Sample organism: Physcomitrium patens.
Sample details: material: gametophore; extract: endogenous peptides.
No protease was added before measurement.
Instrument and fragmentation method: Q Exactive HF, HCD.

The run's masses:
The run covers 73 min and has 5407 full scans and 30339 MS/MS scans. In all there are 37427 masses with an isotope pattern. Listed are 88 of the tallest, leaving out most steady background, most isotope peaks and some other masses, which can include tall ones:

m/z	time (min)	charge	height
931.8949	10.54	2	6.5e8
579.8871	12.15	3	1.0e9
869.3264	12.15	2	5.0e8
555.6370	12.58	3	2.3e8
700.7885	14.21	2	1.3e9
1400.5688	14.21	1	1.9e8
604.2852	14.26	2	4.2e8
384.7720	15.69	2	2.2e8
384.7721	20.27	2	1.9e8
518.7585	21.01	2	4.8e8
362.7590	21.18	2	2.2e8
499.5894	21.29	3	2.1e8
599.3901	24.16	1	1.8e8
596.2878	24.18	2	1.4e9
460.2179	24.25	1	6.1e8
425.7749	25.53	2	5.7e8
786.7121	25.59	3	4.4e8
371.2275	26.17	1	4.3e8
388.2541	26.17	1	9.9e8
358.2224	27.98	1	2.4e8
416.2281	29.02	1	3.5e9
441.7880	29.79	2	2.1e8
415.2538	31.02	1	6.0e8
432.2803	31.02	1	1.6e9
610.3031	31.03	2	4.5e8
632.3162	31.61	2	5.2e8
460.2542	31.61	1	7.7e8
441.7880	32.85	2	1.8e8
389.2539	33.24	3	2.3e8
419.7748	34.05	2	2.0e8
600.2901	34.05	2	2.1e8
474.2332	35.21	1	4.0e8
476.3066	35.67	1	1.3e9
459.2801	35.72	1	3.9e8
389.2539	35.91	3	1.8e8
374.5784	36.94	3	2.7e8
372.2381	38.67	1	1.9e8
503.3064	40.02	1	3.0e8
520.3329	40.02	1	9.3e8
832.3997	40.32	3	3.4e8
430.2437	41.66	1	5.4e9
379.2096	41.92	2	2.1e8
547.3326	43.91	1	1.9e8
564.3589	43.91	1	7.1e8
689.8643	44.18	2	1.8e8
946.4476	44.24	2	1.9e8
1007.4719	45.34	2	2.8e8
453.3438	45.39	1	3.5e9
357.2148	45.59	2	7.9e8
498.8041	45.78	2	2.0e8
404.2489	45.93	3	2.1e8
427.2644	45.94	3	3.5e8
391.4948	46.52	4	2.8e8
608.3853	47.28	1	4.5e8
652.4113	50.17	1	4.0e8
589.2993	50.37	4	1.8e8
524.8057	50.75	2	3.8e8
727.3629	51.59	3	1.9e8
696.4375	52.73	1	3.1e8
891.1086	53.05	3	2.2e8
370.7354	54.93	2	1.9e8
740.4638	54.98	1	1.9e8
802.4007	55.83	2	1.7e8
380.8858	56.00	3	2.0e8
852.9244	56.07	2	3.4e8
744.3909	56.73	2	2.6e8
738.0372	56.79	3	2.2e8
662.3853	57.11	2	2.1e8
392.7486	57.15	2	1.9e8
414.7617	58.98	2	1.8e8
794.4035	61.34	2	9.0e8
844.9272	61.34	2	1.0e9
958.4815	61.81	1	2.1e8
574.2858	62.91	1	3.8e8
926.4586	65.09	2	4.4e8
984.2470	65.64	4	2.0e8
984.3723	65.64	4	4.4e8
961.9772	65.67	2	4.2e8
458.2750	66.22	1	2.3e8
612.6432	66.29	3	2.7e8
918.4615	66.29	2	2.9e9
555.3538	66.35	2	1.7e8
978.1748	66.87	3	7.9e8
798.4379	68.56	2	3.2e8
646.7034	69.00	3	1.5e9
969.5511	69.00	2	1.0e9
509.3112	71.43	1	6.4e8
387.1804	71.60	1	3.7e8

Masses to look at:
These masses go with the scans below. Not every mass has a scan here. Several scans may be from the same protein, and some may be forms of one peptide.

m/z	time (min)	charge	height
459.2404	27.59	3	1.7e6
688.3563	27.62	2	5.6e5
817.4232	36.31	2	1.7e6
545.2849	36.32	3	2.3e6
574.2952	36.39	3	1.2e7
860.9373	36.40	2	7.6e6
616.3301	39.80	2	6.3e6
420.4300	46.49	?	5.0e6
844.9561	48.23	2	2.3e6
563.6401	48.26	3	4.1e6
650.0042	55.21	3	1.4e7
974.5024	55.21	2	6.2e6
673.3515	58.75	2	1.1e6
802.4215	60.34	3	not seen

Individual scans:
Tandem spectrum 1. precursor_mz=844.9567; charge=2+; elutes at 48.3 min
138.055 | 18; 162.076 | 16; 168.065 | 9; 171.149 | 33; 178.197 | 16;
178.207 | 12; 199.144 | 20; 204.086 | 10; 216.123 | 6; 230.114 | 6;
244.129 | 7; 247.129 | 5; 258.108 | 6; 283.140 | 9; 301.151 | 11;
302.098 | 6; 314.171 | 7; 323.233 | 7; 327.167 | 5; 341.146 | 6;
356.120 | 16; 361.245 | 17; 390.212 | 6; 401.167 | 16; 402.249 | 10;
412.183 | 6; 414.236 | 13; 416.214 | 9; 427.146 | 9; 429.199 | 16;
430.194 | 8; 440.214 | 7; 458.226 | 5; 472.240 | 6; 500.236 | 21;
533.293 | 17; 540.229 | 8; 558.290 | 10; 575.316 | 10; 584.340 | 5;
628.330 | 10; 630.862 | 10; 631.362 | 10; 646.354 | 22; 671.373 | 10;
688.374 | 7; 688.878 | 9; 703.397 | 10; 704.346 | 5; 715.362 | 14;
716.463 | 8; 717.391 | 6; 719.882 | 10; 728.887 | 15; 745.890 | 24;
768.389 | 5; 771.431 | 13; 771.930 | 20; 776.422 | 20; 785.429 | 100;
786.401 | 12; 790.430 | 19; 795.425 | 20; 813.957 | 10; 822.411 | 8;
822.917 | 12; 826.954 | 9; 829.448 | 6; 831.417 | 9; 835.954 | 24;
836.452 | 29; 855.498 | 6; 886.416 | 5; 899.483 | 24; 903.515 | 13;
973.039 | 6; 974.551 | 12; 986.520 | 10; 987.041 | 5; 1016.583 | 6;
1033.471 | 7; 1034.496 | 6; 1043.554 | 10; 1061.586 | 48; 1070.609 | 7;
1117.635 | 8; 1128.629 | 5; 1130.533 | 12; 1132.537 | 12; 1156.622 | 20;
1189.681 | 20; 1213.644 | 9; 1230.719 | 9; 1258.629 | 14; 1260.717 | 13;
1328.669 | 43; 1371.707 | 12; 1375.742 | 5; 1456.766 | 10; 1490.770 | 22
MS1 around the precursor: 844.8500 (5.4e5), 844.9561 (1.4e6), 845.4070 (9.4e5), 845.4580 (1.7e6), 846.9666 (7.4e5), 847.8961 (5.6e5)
Sequence: VVDDAKSALSGLGDKLT (99%)
From: Uncharacterized protein (LOC112272658, A0A2K1IX92)
Marked peaks:
361.245 → y3+
533.293 → y5+
703.397 → y7+
790.430 → y8+
903.515 → y9+
974.551 → y10+
1061.586 → y11+
1189.681 → y12+
1260.717 → y13+
630.862 → y13++
1375.742 → y14+
688.374 → y14++
1490.770 → y15+
745.890 → y15++
795.425 → y16++
199.144 → b2+
314.171 → b3+
429.199 → b4+
500.236 → b5+
628.330 → b6+
715.362 → b7+
786.401 → b8+
899.483 → b9+
986.520 → b10+
1156.622 → b12+
1213.644 → b13+
1328.669 → b14+
1456.766 → b15+
728.887 → b15++
785.429 → b16++
768.389 → b8-H2O+
719.882 → b15-H2O++
776.422 → b16-H2O++
171.149 → a2+
472.240 → a5+
1128.629 → a12+
835.954 → precursor-H2O++
836.452 → precursor-NH3++
244.129 → internal DK
301.151 → internal GDK
302.098 → internal DDA
401.167 → internal VDDA
414.236 → internal LGDK
430.194 → internal DDAK
631.362 → y13++ 13C
688.878 → y14++ 13C

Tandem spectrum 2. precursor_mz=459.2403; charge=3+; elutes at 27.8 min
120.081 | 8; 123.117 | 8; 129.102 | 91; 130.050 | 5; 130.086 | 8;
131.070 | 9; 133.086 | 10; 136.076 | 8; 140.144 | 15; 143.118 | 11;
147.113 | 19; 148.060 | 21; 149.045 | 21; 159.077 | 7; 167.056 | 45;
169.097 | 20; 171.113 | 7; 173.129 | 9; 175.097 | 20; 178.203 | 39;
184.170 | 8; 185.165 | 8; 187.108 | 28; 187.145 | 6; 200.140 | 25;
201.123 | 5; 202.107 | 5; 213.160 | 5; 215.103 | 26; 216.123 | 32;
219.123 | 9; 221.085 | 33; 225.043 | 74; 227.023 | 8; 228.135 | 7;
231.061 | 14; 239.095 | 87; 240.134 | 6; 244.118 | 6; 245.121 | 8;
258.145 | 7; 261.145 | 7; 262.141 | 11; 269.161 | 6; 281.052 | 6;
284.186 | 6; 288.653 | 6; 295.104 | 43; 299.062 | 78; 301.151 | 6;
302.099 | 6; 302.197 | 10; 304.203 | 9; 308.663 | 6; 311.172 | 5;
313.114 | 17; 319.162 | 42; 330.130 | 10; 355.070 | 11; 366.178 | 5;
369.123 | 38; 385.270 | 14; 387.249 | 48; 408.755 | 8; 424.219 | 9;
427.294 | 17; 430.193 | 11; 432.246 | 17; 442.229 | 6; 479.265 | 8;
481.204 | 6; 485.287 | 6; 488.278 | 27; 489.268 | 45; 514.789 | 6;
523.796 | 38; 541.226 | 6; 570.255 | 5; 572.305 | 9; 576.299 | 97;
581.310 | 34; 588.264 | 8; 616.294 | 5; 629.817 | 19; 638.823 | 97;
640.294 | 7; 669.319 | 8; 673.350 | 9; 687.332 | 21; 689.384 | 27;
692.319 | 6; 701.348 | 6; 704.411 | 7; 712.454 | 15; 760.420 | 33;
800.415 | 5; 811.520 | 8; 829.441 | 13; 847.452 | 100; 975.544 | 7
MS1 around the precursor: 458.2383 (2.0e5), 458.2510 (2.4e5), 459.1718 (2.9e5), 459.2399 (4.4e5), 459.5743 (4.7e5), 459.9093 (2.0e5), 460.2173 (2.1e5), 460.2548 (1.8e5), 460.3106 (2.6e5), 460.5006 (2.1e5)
Sequence: VDDAKSALSGLGDK (99%)
From: Uncharacterized protein (LOC112272658, A0A2K1IX92)
Marked peaks:
147.113 → y1+
262.141 → y2+
319.162 → y3+
432.246 → y4+
489.268 → y5+
576.299 → y6+
288.653 → y6++
689.384 → y7+
760.420 → y8+
847.452 → y9+
975.544 → y10+
488.278 → y10++
523.796 → y11++
581.310 → y12++
638.823 → y13++
215.103 → b2+
330.130 → b3+
616.294 → b6+
687.332 → b7+
800.415 → b8+
129.102 → y1-H2O+
130.086 → y1-NH3+
301.151 → y3-H2O+
829.441 → y9-H2O+
514.789 → y11-H2O++
572.305 → y12-H2O++
629.817 → y13-H2O++
669.319 → b7-H2O+
187.108 → a2+
228.135 → internal GLG
240.134 → internal LSG-H2O
258.145 → internal LSG
302.099 → internal DDA
430.193 → internal DDAK

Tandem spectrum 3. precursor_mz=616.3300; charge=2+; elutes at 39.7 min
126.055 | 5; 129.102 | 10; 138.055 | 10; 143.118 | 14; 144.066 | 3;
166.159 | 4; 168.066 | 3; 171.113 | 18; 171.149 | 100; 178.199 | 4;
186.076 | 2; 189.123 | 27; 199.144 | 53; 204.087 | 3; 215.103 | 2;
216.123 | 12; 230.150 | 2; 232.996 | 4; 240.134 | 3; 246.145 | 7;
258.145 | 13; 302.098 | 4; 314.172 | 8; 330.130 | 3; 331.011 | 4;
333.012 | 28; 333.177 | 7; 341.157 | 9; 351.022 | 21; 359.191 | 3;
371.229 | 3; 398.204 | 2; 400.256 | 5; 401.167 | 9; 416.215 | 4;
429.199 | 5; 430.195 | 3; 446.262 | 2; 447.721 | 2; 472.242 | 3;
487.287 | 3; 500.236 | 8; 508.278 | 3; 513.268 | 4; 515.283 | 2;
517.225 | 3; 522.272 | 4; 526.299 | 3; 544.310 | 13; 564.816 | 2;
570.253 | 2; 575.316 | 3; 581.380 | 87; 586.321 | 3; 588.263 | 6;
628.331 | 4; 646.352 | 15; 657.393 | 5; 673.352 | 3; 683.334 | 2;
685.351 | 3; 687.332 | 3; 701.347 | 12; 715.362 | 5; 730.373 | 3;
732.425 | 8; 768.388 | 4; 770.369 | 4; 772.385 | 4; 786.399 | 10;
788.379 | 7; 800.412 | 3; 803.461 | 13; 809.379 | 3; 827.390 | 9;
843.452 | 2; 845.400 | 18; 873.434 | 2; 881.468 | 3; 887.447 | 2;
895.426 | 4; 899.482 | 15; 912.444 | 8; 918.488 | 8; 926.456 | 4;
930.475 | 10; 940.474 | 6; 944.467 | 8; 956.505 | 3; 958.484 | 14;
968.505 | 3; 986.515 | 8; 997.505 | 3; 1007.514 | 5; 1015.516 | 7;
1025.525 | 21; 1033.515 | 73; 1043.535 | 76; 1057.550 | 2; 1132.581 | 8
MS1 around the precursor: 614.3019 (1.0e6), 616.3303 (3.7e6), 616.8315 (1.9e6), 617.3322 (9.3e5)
Relative to scan 1, this peptide measures about 457.25 Da lighter. Shared peaks include that scan's b3+, b4+, b5+, b6+, b7+, b8+, b9+ and b10+. Moved by the same mass: that scan's y7+ to 246.145 (y3+ here), y8+ to 333.177 (y4+ here), y9+ to 446.262 (y5+ here), y12+ to 732.425 (y8+ here), y13+ to 803.461 (y9+ here).
Sequence: VVDDAKSALSGLG (99%)
From: Uncharacterized protein (LOC112272658, A0A2K1IX92)
Marked peaks:
189.123 → y2+
246.145 → y3+
333.177 → y4+
446.262 → y5+
732.425 → y8+
803.461 → y9+
918.488 → y10+
1033.515 → y11+
1132.581 → y12+
199.144 → b2+
314.172 → b3+
429.199 → b4+
500.236 → b5+
628.331 → b6+
715.362 → b7+
786.399 → b8+
899.482 → b9+
986.515 → b10+
1043.535 → b11+
522.272 → b11++
171.113 → y2-H2O+
586.321 → y7-H2O+
768.388 → b8-H2O+
881.468 → b9-H2O+
968.505 → b10-H2O+
1025.525 → b11-H2O+
513.268 → b11-H2O++
171.149 → a2+
472.242 → a5+
215.103 → internal VD
240.134 → internal LSG-H2O
258.145 → internal LSG
302.098 → internal DDA
330.130 → internal VDD
359.191 → internal SALS
371.229 → internal LSGL
400.256 → internal KSAL
401.167 → internal VDDA
430.195 → internal DDAK

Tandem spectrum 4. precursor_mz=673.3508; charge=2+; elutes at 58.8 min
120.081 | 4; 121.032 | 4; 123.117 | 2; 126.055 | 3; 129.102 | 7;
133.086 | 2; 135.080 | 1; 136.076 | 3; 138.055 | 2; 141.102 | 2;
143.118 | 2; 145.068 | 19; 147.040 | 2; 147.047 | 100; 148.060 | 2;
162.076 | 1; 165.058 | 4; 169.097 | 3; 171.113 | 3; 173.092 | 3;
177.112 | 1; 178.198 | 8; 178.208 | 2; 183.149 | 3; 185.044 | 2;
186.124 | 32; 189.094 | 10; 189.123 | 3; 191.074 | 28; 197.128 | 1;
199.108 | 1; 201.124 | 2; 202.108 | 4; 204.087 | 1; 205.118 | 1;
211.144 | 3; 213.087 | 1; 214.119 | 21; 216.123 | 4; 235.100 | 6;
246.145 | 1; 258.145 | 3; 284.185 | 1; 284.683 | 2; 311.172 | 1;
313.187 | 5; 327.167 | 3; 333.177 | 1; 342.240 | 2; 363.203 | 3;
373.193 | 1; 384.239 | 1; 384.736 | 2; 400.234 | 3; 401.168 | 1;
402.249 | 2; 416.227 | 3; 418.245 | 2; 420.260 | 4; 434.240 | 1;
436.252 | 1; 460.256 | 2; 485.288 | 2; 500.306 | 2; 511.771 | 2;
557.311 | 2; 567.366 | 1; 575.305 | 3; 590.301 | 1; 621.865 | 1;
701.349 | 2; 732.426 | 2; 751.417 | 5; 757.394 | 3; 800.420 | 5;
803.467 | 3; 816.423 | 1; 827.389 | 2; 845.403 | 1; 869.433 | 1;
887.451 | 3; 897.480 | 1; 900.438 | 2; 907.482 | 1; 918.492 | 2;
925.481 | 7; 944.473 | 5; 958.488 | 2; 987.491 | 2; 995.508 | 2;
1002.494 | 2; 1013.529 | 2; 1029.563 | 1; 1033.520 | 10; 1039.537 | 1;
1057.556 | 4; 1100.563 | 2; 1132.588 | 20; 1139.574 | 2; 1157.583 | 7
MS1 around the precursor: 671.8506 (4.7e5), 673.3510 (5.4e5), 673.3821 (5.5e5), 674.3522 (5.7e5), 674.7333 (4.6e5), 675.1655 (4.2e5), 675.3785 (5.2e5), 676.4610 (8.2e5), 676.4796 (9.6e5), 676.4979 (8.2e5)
Compared with scan 3, this peptide measures about 114.04 Da heavier. Shared peaks include that scan's y2+, y3+, y4+, y8+, y9+, y10+, y11+ and y12+. Shifted by that mass: scan 3's b2+ to 313.187 (b3+ here), b8+ to 900.438 (b9+ here), b9+ to 1013.529 (b10+ here), b10+ to 1100.563 (b11+ here), b11+ to 1157.583 (b12+ here).
Sequence: NVVDDAKSALSGLG (99%)
From: Uncharacterized protein (LOC112272658, A0A2K1IX92)
Marked peaks:
189.123 → y2+
246.145 → y3+
333.177 → y4+
732.426 → y8+
803.467 → y9+
918.492 → y10+
1033.520 → y11+
1132.588 → y12+
214.119 → b2+
313.187 → b3+
900.438 → b9+
1013.529 → b10+
1100.563 → b11+
1157.583 → b12+
171.113 → y2-H2O+
1139.574 → b12-H2O+
186.124 → a2+
258.145 → internal LSG
401.168 → internal VDDA

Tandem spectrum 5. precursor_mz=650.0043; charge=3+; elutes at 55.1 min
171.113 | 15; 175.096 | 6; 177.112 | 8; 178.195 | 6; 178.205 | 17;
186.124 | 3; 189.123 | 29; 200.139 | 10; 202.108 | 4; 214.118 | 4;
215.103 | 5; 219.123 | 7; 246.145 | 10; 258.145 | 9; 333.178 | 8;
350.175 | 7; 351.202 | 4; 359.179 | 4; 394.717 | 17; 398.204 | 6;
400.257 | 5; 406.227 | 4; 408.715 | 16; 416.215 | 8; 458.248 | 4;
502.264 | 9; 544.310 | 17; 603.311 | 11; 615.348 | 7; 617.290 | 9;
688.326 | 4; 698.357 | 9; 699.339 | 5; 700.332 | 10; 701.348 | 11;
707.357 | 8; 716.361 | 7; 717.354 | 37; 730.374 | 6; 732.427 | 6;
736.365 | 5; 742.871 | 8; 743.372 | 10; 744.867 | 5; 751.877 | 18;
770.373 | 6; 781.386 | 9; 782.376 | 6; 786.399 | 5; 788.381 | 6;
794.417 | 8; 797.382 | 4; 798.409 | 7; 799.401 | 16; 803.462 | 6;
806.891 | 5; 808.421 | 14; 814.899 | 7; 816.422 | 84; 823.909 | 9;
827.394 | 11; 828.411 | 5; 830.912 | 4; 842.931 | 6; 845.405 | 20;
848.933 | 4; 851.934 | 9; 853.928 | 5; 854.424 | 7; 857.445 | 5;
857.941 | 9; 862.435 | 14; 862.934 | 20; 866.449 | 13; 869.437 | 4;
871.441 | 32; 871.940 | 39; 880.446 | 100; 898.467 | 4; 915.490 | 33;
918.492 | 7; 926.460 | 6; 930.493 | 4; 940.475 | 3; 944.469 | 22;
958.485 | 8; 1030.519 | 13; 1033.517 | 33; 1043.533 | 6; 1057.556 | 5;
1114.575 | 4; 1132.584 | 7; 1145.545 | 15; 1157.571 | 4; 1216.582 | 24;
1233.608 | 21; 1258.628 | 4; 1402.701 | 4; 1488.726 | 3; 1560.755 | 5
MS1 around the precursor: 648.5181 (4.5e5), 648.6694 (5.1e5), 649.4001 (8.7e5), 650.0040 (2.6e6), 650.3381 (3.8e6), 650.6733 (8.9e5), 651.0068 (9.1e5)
Against scan 4, this peptide measures about 602.30 Da heavier. Shared peaks include scan 4's y2+, y3+, y4+, y8+, y9+, y10+, y11+ and y12+. Moved by the same mass: that scan's b2+ to 816.422 (b8+ here), b3+ to 915.490 (b9+ here).
Sequence: AKSNTTNVVDDAKSALSGLG (99%)
From: Uncharacterized protein (LOC112272658, A0A2K1IX92)
Marked peaks:
189.123 → y2+
246.145 → y3+
333.178 → y4+
732.427 → y8+
803.462 → y9+
918.492 → y10+
1033.517 → y11+
1132.584 → y12+
200.139 → b2+
502.264 → b5+
603.311 → b6+
717.354 → b7+
359.179 → b7++
816.422 → b8+
408.715 → b8++
915.490 → b9+
458.248 → b9++
1030.519 → b10+
1145.545 → b11+
1216.582 → b12+
716.361 → b14++
751.877 → b15++
808.421 → b16++
851.934 → b17++
880.446 → b18++
171.113 → y2-H2O+
1114.575 → y12-H2O+
699.339 → b7-H2O+
700.332 → b7-NH3+
350.175 → b7-H2O++
798.409 → b8-H2O+
799.401 → b8-NH3+
898.467 → b9-NH3+
707.357 → b14-H2O++
742.871 → b15-H2O++
842.931 → b17-H2O++
871.441 → b18-H2O++
871.940 → b18-NH3++
186.124 → internal NV-CO
214.118 → internal NV
215.103 → internal VD
258.145 → internal LSG
400.257 → internal KSAL
416.215 → internal TTNV
743.372 → b15-H2O++ 13C

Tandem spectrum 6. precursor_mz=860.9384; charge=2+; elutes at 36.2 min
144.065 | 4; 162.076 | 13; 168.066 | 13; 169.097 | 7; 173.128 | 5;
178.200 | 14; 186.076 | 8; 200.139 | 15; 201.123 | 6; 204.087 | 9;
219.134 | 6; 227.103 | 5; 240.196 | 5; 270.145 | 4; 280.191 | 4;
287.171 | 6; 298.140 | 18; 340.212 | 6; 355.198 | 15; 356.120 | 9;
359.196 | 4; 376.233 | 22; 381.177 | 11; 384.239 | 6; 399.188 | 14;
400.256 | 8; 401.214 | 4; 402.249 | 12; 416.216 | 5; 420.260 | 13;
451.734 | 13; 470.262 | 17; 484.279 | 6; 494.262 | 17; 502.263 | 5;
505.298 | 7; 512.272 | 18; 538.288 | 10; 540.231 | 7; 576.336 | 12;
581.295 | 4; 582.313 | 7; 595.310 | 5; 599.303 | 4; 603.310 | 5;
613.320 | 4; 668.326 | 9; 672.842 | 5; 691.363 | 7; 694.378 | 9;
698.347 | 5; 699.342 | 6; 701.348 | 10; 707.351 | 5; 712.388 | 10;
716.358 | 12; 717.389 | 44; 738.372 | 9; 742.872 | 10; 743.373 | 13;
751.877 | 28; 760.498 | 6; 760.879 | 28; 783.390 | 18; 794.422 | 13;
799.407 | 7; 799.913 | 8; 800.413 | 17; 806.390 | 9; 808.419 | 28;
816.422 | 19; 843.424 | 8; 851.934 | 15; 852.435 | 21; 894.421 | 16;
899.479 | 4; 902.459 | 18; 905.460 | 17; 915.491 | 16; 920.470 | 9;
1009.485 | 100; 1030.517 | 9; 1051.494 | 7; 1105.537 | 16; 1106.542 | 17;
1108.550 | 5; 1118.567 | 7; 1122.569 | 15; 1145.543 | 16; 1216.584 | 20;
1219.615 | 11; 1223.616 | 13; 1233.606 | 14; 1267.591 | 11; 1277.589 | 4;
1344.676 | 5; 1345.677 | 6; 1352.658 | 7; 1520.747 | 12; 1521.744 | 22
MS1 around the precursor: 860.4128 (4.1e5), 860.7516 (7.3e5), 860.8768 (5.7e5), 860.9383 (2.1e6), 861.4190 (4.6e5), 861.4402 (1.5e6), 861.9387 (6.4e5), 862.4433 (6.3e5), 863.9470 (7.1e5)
Relative to scan 5, the neutral mass is about 227.13 Da lighter. The peaks in common include that scan's b8+, b9+, b10+, b11+, b12+, b14++, b15++ and b16++. Moved by the same mass: scan 5's y8+ to 505.298 (y5+ here), y9+ to 576.336 (y6+ here), y10+ to 691.363 (y7+ here), y11+ to 806.390 (y8+ here), y12+ to 905.460 (y9+ here).
Sequence: AKSNTTNVVDDAKSALS (99%)
From: Uncharacterized protein (LOC112272658, A0A2K1IX92)
Marked peaks:
219.134 → y2+
505.298 → y5+
576.336 → y6+
691.363 → y7+
806.390 → y8+
905.460 → y9+
1118.567 → y11+
1219.615 → y12+
1521.744 → y15+
200.139 → b2+
287.171 → b3+
401.214 → b4+
502.263 → b5+
603.310 → b6+
816.422 → b8+
915.491 → b9+
1030.517 → b10+
1145.543 → b11+
1216.584 → b12+
1344.676 → b13+
672.842 → b13++
716.358 → b14++
751.877 → b15++
808.419 → b16++
201.123 → y2-H2O+
359.196 → y4-H2O+
270.145 → b3-NH3+
699.342 → b7-H2O+
707.351 → b14-H2O++
742.872 → b15-H2O++
799.913 → b16-NH3++
851.934 → precursor-H2O++
400.256 → internal KSAL
416.216 → internal TTNV
743.373 → b15-H2O++ 13C
852.435 → precursor-H2O++ 13C
1345.677 → b13+ 13C
Probable co-eluting peptide: VTPAETLPEPSEPEKP, charge 2, m/z 860.94; its peaks: y4+ 470.262, b6+ 599.303, b7+ 712.388, y7+ 783.390, y9+ 1009.485, b11+ 1122.569, y11+ 1223.616, y12+ 1352.658, y14+ 1520.747

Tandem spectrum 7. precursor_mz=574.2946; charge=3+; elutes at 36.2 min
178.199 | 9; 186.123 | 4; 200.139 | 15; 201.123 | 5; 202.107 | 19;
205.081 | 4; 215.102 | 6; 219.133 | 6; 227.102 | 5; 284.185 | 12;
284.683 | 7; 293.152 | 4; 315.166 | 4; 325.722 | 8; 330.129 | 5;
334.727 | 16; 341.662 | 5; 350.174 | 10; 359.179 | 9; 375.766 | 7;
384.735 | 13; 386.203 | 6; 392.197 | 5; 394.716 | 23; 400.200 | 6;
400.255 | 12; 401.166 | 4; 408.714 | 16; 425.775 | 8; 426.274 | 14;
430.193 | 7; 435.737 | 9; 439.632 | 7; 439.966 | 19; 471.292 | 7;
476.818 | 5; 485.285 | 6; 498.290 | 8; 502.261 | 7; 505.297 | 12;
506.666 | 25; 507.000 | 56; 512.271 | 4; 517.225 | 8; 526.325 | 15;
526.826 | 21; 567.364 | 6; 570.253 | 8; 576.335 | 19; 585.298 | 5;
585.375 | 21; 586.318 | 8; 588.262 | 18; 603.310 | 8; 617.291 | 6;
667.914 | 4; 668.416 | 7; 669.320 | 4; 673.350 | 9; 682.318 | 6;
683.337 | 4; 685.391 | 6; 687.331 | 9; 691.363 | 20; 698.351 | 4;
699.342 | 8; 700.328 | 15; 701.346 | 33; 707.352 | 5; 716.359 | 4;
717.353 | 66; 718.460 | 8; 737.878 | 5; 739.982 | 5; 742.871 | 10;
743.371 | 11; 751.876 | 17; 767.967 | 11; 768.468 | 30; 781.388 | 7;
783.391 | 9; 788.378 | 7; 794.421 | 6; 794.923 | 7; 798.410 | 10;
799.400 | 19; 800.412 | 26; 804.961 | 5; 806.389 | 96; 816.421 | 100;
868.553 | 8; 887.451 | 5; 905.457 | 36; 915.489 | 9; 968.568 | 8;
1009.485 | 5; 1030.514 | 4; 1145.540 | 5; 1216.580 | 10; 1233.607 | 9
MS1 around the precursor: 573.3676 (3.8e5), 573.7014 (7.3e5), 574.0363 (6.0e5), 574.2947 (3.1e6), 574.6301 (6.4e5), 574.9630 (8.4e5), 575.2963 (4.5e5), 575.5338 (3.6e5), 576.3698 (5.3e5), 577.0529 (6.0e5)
Same neutral mass as scan 6, in a different charge state and at about the same time. Shared peaks include that scan's b14++, b15++, y2+, y5+, y6+, y7+, y8+ and y9+.
Sequence: AKSNTTNVVDDAKSALS (99%)
From: Uncharacterized protein (LOC112272658, A0A2K1IX92)
Marked peaks:
219.133 → y2+
505.297 → y5+
576.335 → y6+
691.363 → y7+
806.389 → y8+
905.457 → y9+
200.139 → b2+
502.261 → b5+
603.310 → b6+
717.353 → b7+
359.179 → b7++
816.421 → b8+
408.714 → b8++
915.489 → b9+
1030.514 → b10+
1145.540 → b11+
1216.580 → b12+
716.359 → b14++
751.876 → b15++
201.123 → y2-H2O+
673.350 → y7-H2O+
788.378 → y8-H2O+
887.451 → y9-H2O+
585.298 → b6-H2O+
293.152 → b6-H2O++
699.342 → b7-H2O+
700.328 → b7-NH3+
350.174 → b7-H2O++
798.410 → b8-H2O+
799.400 → b8-NH3+
400.200 → b8-NH3++
707.352 → b14-H2O++
742.871 → b15-H2O++
215.102 → internal VD
315.166 → internal TNV
330.129 → internal VDD
400.255 → internal KSAL
401.166 → internal VDDA
430.193 → internal DDAK
743.371 → b15-H2O++ 13C

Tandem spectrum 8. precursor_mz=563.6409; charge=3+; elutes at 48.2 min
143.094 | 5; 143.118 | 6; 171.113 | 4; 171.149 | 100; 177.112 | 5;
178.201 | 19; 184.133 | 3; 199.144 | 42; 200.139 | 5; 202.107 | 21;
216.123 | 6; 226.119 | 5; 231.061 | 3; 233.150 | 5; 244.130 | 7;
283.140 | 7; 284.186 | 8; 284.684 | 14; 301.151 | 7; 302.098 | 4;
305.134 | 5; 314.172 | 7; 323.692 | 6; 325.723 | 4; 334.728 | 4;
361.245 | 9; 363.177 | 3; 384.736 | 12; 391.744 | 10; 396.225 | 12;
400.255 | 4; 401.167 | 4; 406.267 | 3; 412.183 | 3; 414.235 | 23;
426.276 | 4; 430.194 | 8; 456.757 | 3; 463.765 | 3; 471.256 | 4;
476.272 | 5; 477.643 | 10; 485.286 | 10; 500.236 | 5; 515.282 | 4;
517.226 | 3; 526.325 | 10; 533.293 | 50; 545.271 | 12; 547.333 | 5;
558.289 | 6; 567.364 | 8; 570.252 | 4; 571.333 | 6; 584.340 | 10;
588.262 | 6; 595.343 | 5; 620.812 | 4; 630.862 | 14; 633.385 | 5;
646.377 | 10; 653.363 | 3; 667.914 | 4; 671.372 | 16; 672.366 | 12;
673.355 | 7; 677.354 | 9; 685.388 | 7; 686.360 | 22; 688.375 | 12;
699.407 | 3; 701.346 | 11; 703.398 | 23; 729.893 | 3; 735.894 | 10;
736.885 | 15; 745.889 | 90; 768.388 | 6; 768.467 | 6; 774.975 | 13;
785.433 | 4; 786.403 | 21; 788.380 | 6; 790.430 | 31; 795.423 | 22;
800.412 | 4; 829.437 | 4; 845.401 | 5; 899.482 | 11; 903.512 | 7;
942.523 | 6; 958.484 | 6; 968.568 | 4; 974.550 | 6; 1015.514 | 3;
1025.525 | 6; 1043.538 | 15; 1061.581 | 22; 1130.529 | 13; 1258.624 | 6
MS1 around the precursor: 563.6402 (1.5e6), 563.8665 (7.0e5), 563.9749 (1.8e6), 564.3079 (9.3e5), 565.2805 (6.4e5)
The same neutral mass as scan 1, at another charge and at about the same time. The peaks in common include scan 1's y8+, y9+, y10+, y11+, y13++, y14++, y15++ and y16++.
Sequence: VVDDAKSALSGLGDKLT (99%)
From: Uncharacterized protein (LOC112272658, A0A2K1IX92)
Marked peaks:
233.150 → y2+
361.245 → y3+
476.272 → y4+
533.293 → y5+
646.377 → y6+
323.692 → y6++
703.398 → y7+
790.430 → y8+
903.512 → y9+
974.550 → y10+
1061.581 → y11+
595.343 → y12++
630.862 → y13++
688.375 → y14++
745.889 → y15++
795.423 → y16++
199.144 → b2+
314.172 → b3+
500.236 → b5+
786.403 → b8+
899.482 → b9+
1043.538 → b11+
785.433 → b16++
515.282 → y5-H2O+
685.388 → y7-H2O+
736.885 → y15-H2O++
768.388 → b8-H2O+
1025.525 → b11-H2O+
171.149 → a2+
143.118 → internal GL-CO
171.113 → internal GL
200.139 → internal AK
231.061 → internal DD
244.130 → internal DK
301.151 → internal GDK
302.098 → internal DDA
400.255 → internal KSAL
401.167 → internal VDDA
414.235 → internal LGDK
430.194 → internal DDAK

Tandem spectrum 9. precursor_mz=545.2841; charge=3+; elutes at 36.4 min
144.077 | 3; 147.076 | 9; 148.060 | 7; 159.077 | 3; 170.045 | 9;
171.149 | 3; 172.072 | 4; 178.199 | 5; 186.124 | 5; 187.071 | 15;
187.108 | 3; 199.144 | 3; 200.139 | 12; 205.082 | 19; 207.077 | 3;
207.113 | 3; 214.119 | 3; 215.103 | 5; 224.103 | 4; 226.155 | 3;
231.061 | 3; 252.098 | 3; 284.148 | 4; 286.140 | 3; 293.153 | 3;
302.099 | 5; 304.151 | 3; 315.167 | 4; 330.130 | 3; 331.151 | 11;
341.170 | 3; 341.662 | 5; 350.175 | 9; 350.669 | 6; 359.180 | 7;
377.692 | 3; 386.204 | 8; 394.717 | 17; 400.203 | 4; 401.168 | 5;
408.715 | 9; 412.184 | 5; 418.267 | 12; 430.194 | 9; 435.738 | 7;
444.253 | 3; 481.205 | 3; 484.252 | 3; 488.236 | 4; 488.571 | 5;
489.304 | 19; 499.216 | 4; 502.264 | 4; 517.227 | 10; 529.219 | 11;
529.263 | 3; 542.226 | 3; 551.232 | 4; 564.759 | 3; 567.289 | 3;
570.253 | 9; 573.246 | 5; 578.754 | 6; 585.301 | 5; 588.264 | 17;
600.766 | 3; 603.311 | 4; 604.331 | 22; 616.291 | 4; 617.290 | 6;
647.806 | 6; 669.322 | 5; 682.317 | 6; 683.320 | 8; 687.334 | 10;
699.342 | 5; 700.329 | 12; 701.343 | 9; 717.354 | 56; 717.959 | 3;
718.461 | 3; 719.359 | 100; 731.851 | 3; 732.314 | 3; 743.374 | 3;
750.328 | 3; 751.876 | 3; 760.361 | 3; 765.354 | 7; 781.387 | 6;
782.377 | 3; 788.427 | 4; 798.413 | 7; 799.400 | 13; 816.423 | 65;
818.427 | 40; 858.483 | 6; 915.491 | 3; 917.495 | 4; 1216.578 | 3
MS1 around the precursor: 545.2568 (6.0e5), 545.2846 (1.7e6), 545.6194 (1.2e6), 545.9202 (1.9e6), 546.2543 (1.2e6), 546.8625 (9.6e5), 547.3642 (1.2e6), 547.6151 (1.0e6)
Relative to scan 7, the neutral mass is about 87.03 Da lighter. The peaks in common include that scan's b6+, b7+, b7++, b8+, b8++, b9+, b12+ and b15++. Shifted by that mass: that scan's y5+ to 418.267 (y4+ here), y6+ to 489.304 (y5+ here), y7+ to 604.331 (y6+ here), y8+ to 719.359 (y7+ here), y9+ to 818.427 (y8+ here).
Sequence: AKSNTTNVVDDAKSAL (99%)
From: Uncharacterized protein (LOC112272658, A0A2K1IX92)
Marked peaks:
418.267 → y4+
489.304 → y5+
604.331 → y6+
719.359 → y7+
818.427 → y8+
917.495 → y9+
200.139 → b2+
502.264 → b5+
603.311 → b6+
717.354 → b7+
359.180 → b7++
816.423 → b8+
408.715 → b8++
915.491 → b9+
1216.578 → b12+
751.876 → b15++
701.343 → y7-H2O+
484.252 → b5-H2O+
585.301 → b6-H2O+
293.153 → b6-H2O++
699.342 → b7-H2O+
700.329 → b7-NH3+
350.175 → b7-H2O++
350.669 → b7-NH3++
798.413 → b8-H2O+
799.400 → b8-NH3+
400.203 → b8-NH3++
564.759 → b11-NH3++
788.427 → a8+
159.077 → internal SA
171.149 → internal VV-CO
186.124 → internal NV-CO
187.071 → internal DA
187.108 → internal VD-CO
199.144 → internal VV
214.119 → internal NV
215.103 → internal VD
231.061 → internal DD
302.099 → internal DDA
315.167 → internal TNV
330.130 → internal VDD
401.168 → internal VDDA
430.194 → internal DDAK

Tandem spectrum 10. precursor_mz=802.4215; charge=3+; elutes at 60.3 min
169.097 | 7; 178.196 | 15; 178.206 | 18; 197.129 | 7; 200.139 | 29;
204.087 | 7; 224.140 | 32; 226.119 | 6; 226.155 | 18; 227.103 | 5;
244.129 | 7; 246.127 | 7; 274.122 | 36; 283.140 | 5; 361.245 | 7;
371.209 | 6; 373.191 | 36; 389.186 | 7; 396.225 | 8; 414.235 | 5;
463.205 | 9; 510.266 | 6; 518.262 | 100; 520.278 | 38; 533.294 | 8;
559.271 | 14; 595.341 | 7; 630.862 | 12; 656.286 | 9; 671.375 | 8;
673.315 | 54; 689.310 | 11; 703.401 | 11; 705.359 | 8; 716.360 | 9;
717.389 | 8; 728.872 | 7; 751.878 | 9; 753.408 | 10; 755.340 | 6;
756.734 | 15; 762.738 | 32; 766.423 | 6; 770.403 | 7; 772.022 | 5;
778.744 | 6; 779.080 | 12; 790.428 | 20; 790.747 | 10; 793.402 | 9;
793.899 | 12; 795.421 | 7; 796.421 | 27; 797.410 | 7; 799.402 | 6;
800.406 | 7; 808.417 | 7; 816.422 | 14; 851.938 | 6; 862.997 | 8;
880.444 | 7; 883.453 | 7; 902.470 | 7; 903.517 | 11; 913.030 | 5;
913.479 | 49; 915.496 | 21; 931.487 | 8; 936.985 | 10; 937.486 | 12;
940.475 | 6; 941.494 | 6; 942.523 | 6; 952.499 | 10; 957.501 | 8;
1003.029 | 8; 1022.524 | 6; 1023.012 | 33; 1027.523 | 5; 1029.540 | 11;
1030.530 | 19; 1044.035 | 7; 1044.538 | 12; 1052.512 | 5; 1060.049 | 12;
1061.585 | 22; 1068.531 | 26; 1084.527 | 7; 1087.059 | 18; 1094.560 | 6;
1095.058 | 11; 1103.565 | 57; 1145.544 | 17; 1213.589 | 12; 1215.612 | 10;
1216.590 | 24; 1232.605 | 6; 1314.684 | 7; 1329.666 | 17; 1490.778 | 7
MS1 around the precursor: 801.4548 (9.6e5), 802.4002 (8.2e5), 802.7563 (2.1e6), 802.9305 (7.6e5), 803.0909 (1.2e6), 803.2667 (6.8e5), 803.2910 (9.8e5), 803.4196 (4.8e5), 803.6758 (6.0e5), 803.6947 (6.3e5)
Compared with scan 5, this peptide measures about 457.25 Da heavier. The peaks in common include that scan's b10+, b11+, b12+, b14++, b15++, b16++, b17++ and b18++. Moved by the same mass: scan 5's y3+ to 703.401 (y7+ here), y4+ to 790.428 (y8+ here), y11+ to 1490.778 (y15+ here).
Sequence: AKSNTTNVVDDAKSALSGLGDKLT (99%)
From: Uncharacterized protein (LOC112272658, A0A2K1IX92)
Marked peaks:
361.245 → y3+
533.294 → y5+
703.401 → y7+
790.428 → y8+
903.517 → y9+
1061.585 → y11+
595.341 → y12++
630.862 → y13++
1490.778 → y15+
795.421 → y16++
952.499 → y19++
1003.029 → y20++
1060.049 → y21++
1103.565 → y22++
778.744 → y23+++
200.139 → b2+
816.422 → b8+
915.496 → b9+
1030.530 → b10+
1145.544 → b11+
1216.590 → b12+
716.360 → b14++
751.878 → b15++
808.417 → b16++
851.938 → b17++
880.444 → b18++
936.985 → b19++
1023.012 → b21++
1087.059 → b22++
1094.560 → y22-H2O++
1095.058 → y22-NH3++
799.402 → b8-NH3+
796.421 → precursor-H2O+++
414.235 → internal TNVV
779.080 → y23+++ 13C
937.486 → b19++ 13C

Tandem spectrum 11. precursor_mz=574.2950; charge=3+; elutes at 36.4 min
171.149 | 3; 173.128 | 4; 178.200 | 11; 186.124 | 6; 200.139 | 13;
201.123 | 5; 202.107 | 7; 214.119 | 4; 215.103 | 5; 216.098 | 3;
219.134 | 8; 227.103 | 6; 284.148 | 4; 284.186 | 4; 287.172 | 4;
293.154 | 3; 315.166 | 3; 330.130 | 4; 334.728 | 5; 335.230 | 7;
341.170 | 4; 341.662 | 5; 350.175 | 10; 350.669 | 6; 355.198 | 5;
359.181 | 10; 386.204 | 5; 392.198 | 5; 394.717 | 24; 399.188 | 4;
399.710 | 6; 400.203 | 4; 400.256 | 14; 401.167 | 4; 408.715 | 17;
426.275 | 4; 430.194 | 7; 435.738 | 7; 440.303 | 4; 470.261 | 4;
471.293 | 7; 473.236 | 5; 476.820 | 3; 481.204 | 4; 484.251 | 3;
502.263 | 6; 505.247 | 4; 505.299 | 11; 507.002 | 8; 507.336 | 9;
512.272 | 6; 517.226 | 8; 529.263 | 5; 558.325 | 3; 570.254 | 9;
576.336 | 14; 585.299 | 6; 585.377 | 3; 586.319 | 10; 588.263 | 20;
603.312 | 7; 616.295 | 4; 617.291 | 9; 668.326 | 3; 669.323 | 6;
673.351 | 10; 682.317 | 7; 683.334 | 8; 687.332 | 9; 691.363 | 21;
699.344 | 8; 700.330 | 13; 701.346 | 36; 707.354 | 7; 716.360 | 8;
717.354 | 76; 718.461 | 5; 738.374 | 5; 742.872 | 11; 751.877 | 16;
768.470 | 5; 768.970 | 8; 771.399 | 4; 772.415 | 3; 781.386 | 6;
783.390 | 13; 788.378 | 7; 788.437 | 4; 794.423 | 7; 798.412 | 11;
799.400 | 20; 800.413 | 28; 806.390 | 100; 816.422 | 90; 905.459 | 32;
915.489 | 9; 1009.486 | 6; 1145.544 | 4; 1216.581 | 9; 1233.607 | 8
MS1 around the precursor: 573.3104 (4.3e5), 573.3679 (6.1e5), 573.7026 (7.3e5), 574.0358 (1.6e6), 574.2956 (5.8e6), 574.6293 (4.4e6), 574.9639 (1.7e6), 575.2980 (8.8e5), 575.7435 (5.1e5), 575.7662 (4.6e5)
Same neutral mass as scan 6, at another charge and at about the same time. Recurring here: scan 6's b14++, b15++, y2+, y5+, y6+, y7+, y8+ and y9+.
Sequence: AKSNTTNVVDDAKSALS (99%)
From: Uncharacterized protein (LOC112272658, A0A2K1IX92)
Marked peaks:
219.134 → y2+
505.299 → y5+
576.336 → y6+
691.363 → y7+
806.390 → y8+
905.459 → y9+
200.139 → b2+
287.172 → b3+
502.263 → b5+
603.312 → b6+
717.354 → b7+
359.181 → b7++
816.422 → b8+
408.715 → b8++
915.489 → b9+
1145.544 → b11+
1216.581 → b12+
716.360 → b14++
751.877 → b15++
201.123 → y2-H2O+
558.325 → y6-H2O+
673.351 → y7-H2O+
788.378 → y8-H2O+
484.251 → b5-H2O+
585.299 → b6-H2O+
293.154 → b6-H2O++
699.344 → b7-H2O+
700.330 → b7-NH3+
350.175 → b7-H2O++
350.669 → b7-NH3++
798.412 → b8-H2O+
799.400 → b8-NH3+
399.710 → b8-H2O++
400.203 → b8-NH3++
707.354 → b14-H2O++
742.872 → b15-H2O++
186.124 → internal NV-CO
214.119 → internal NV
215.103 → internal VD
216.098 → internal NT
315.166 → internal TNV
330.130 → internal VDD
400.256 → internal KSAL
401.167 → internal VDDA
430.194 → internal DDAK

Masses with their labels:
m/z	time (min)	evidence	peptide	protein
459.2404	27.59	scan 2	VDDAKSALSGLGDK	Uncharacterized protein (A0A2K1IX92)
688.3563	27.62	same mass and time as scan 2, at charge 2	VDDAKSALSGLGDK	Uncharacterized protein (A0A2K1IX92)
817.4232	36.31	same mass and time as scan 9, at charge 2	AKSNTTNVVDDAKSAL	Uncharacterized protein (A0A2K1IX92)
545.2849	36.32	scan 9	AKSNTTNVVDDAKSAL	Uncharacterized protein (A0A2K1IX92)
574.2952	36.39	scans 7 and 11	AKSNTTNVVDDAKSALS	Uncharacterized protein (A0A2K1IX92)
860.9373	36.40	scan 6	AKSNTTNVVDDAKSALS	Uncharacterized protein (A0A2K1IX92)
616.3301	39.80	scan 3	VVDDAKSALSGLG	Uncharacterized protein (A0A2K1IX92)
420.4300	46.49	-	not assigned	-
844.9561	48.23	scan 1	VVDDAKSALSGLGDKLT	Uncharacterized protein (A0A2K1IX92)
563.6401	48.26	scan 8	VVDDAKSALSGLGDKLT	Uncharacterized protein (A0A2K1IX92)
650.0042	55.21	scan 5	AKSNTTNVVDDAKSALSGLG	Uncharacterized protein (A0A2K1IX92)
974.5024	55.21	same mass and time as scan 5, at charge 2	AKSNTTNVVDDAKSALSGLG	Uncharacterized protein (A0A2K1IX92)
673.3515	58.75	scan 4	NVVDDAKSALSGLG	Uncharacterized protein (A0A2K1IX92)
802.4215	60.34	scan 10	AKSNTTNVVDDAKSALSGLGDKLT	Uncharacterized protein (A0A2K1IX92)

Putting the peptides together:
- Scans 1, 2, 3, 4, 5, 6, 7, 8, 9, 10 and 11: 8 peptides of Uncharacterized protein (LOC112272658, A0A2K1IX92). These scans cover residues 209-232 of its 278 residues.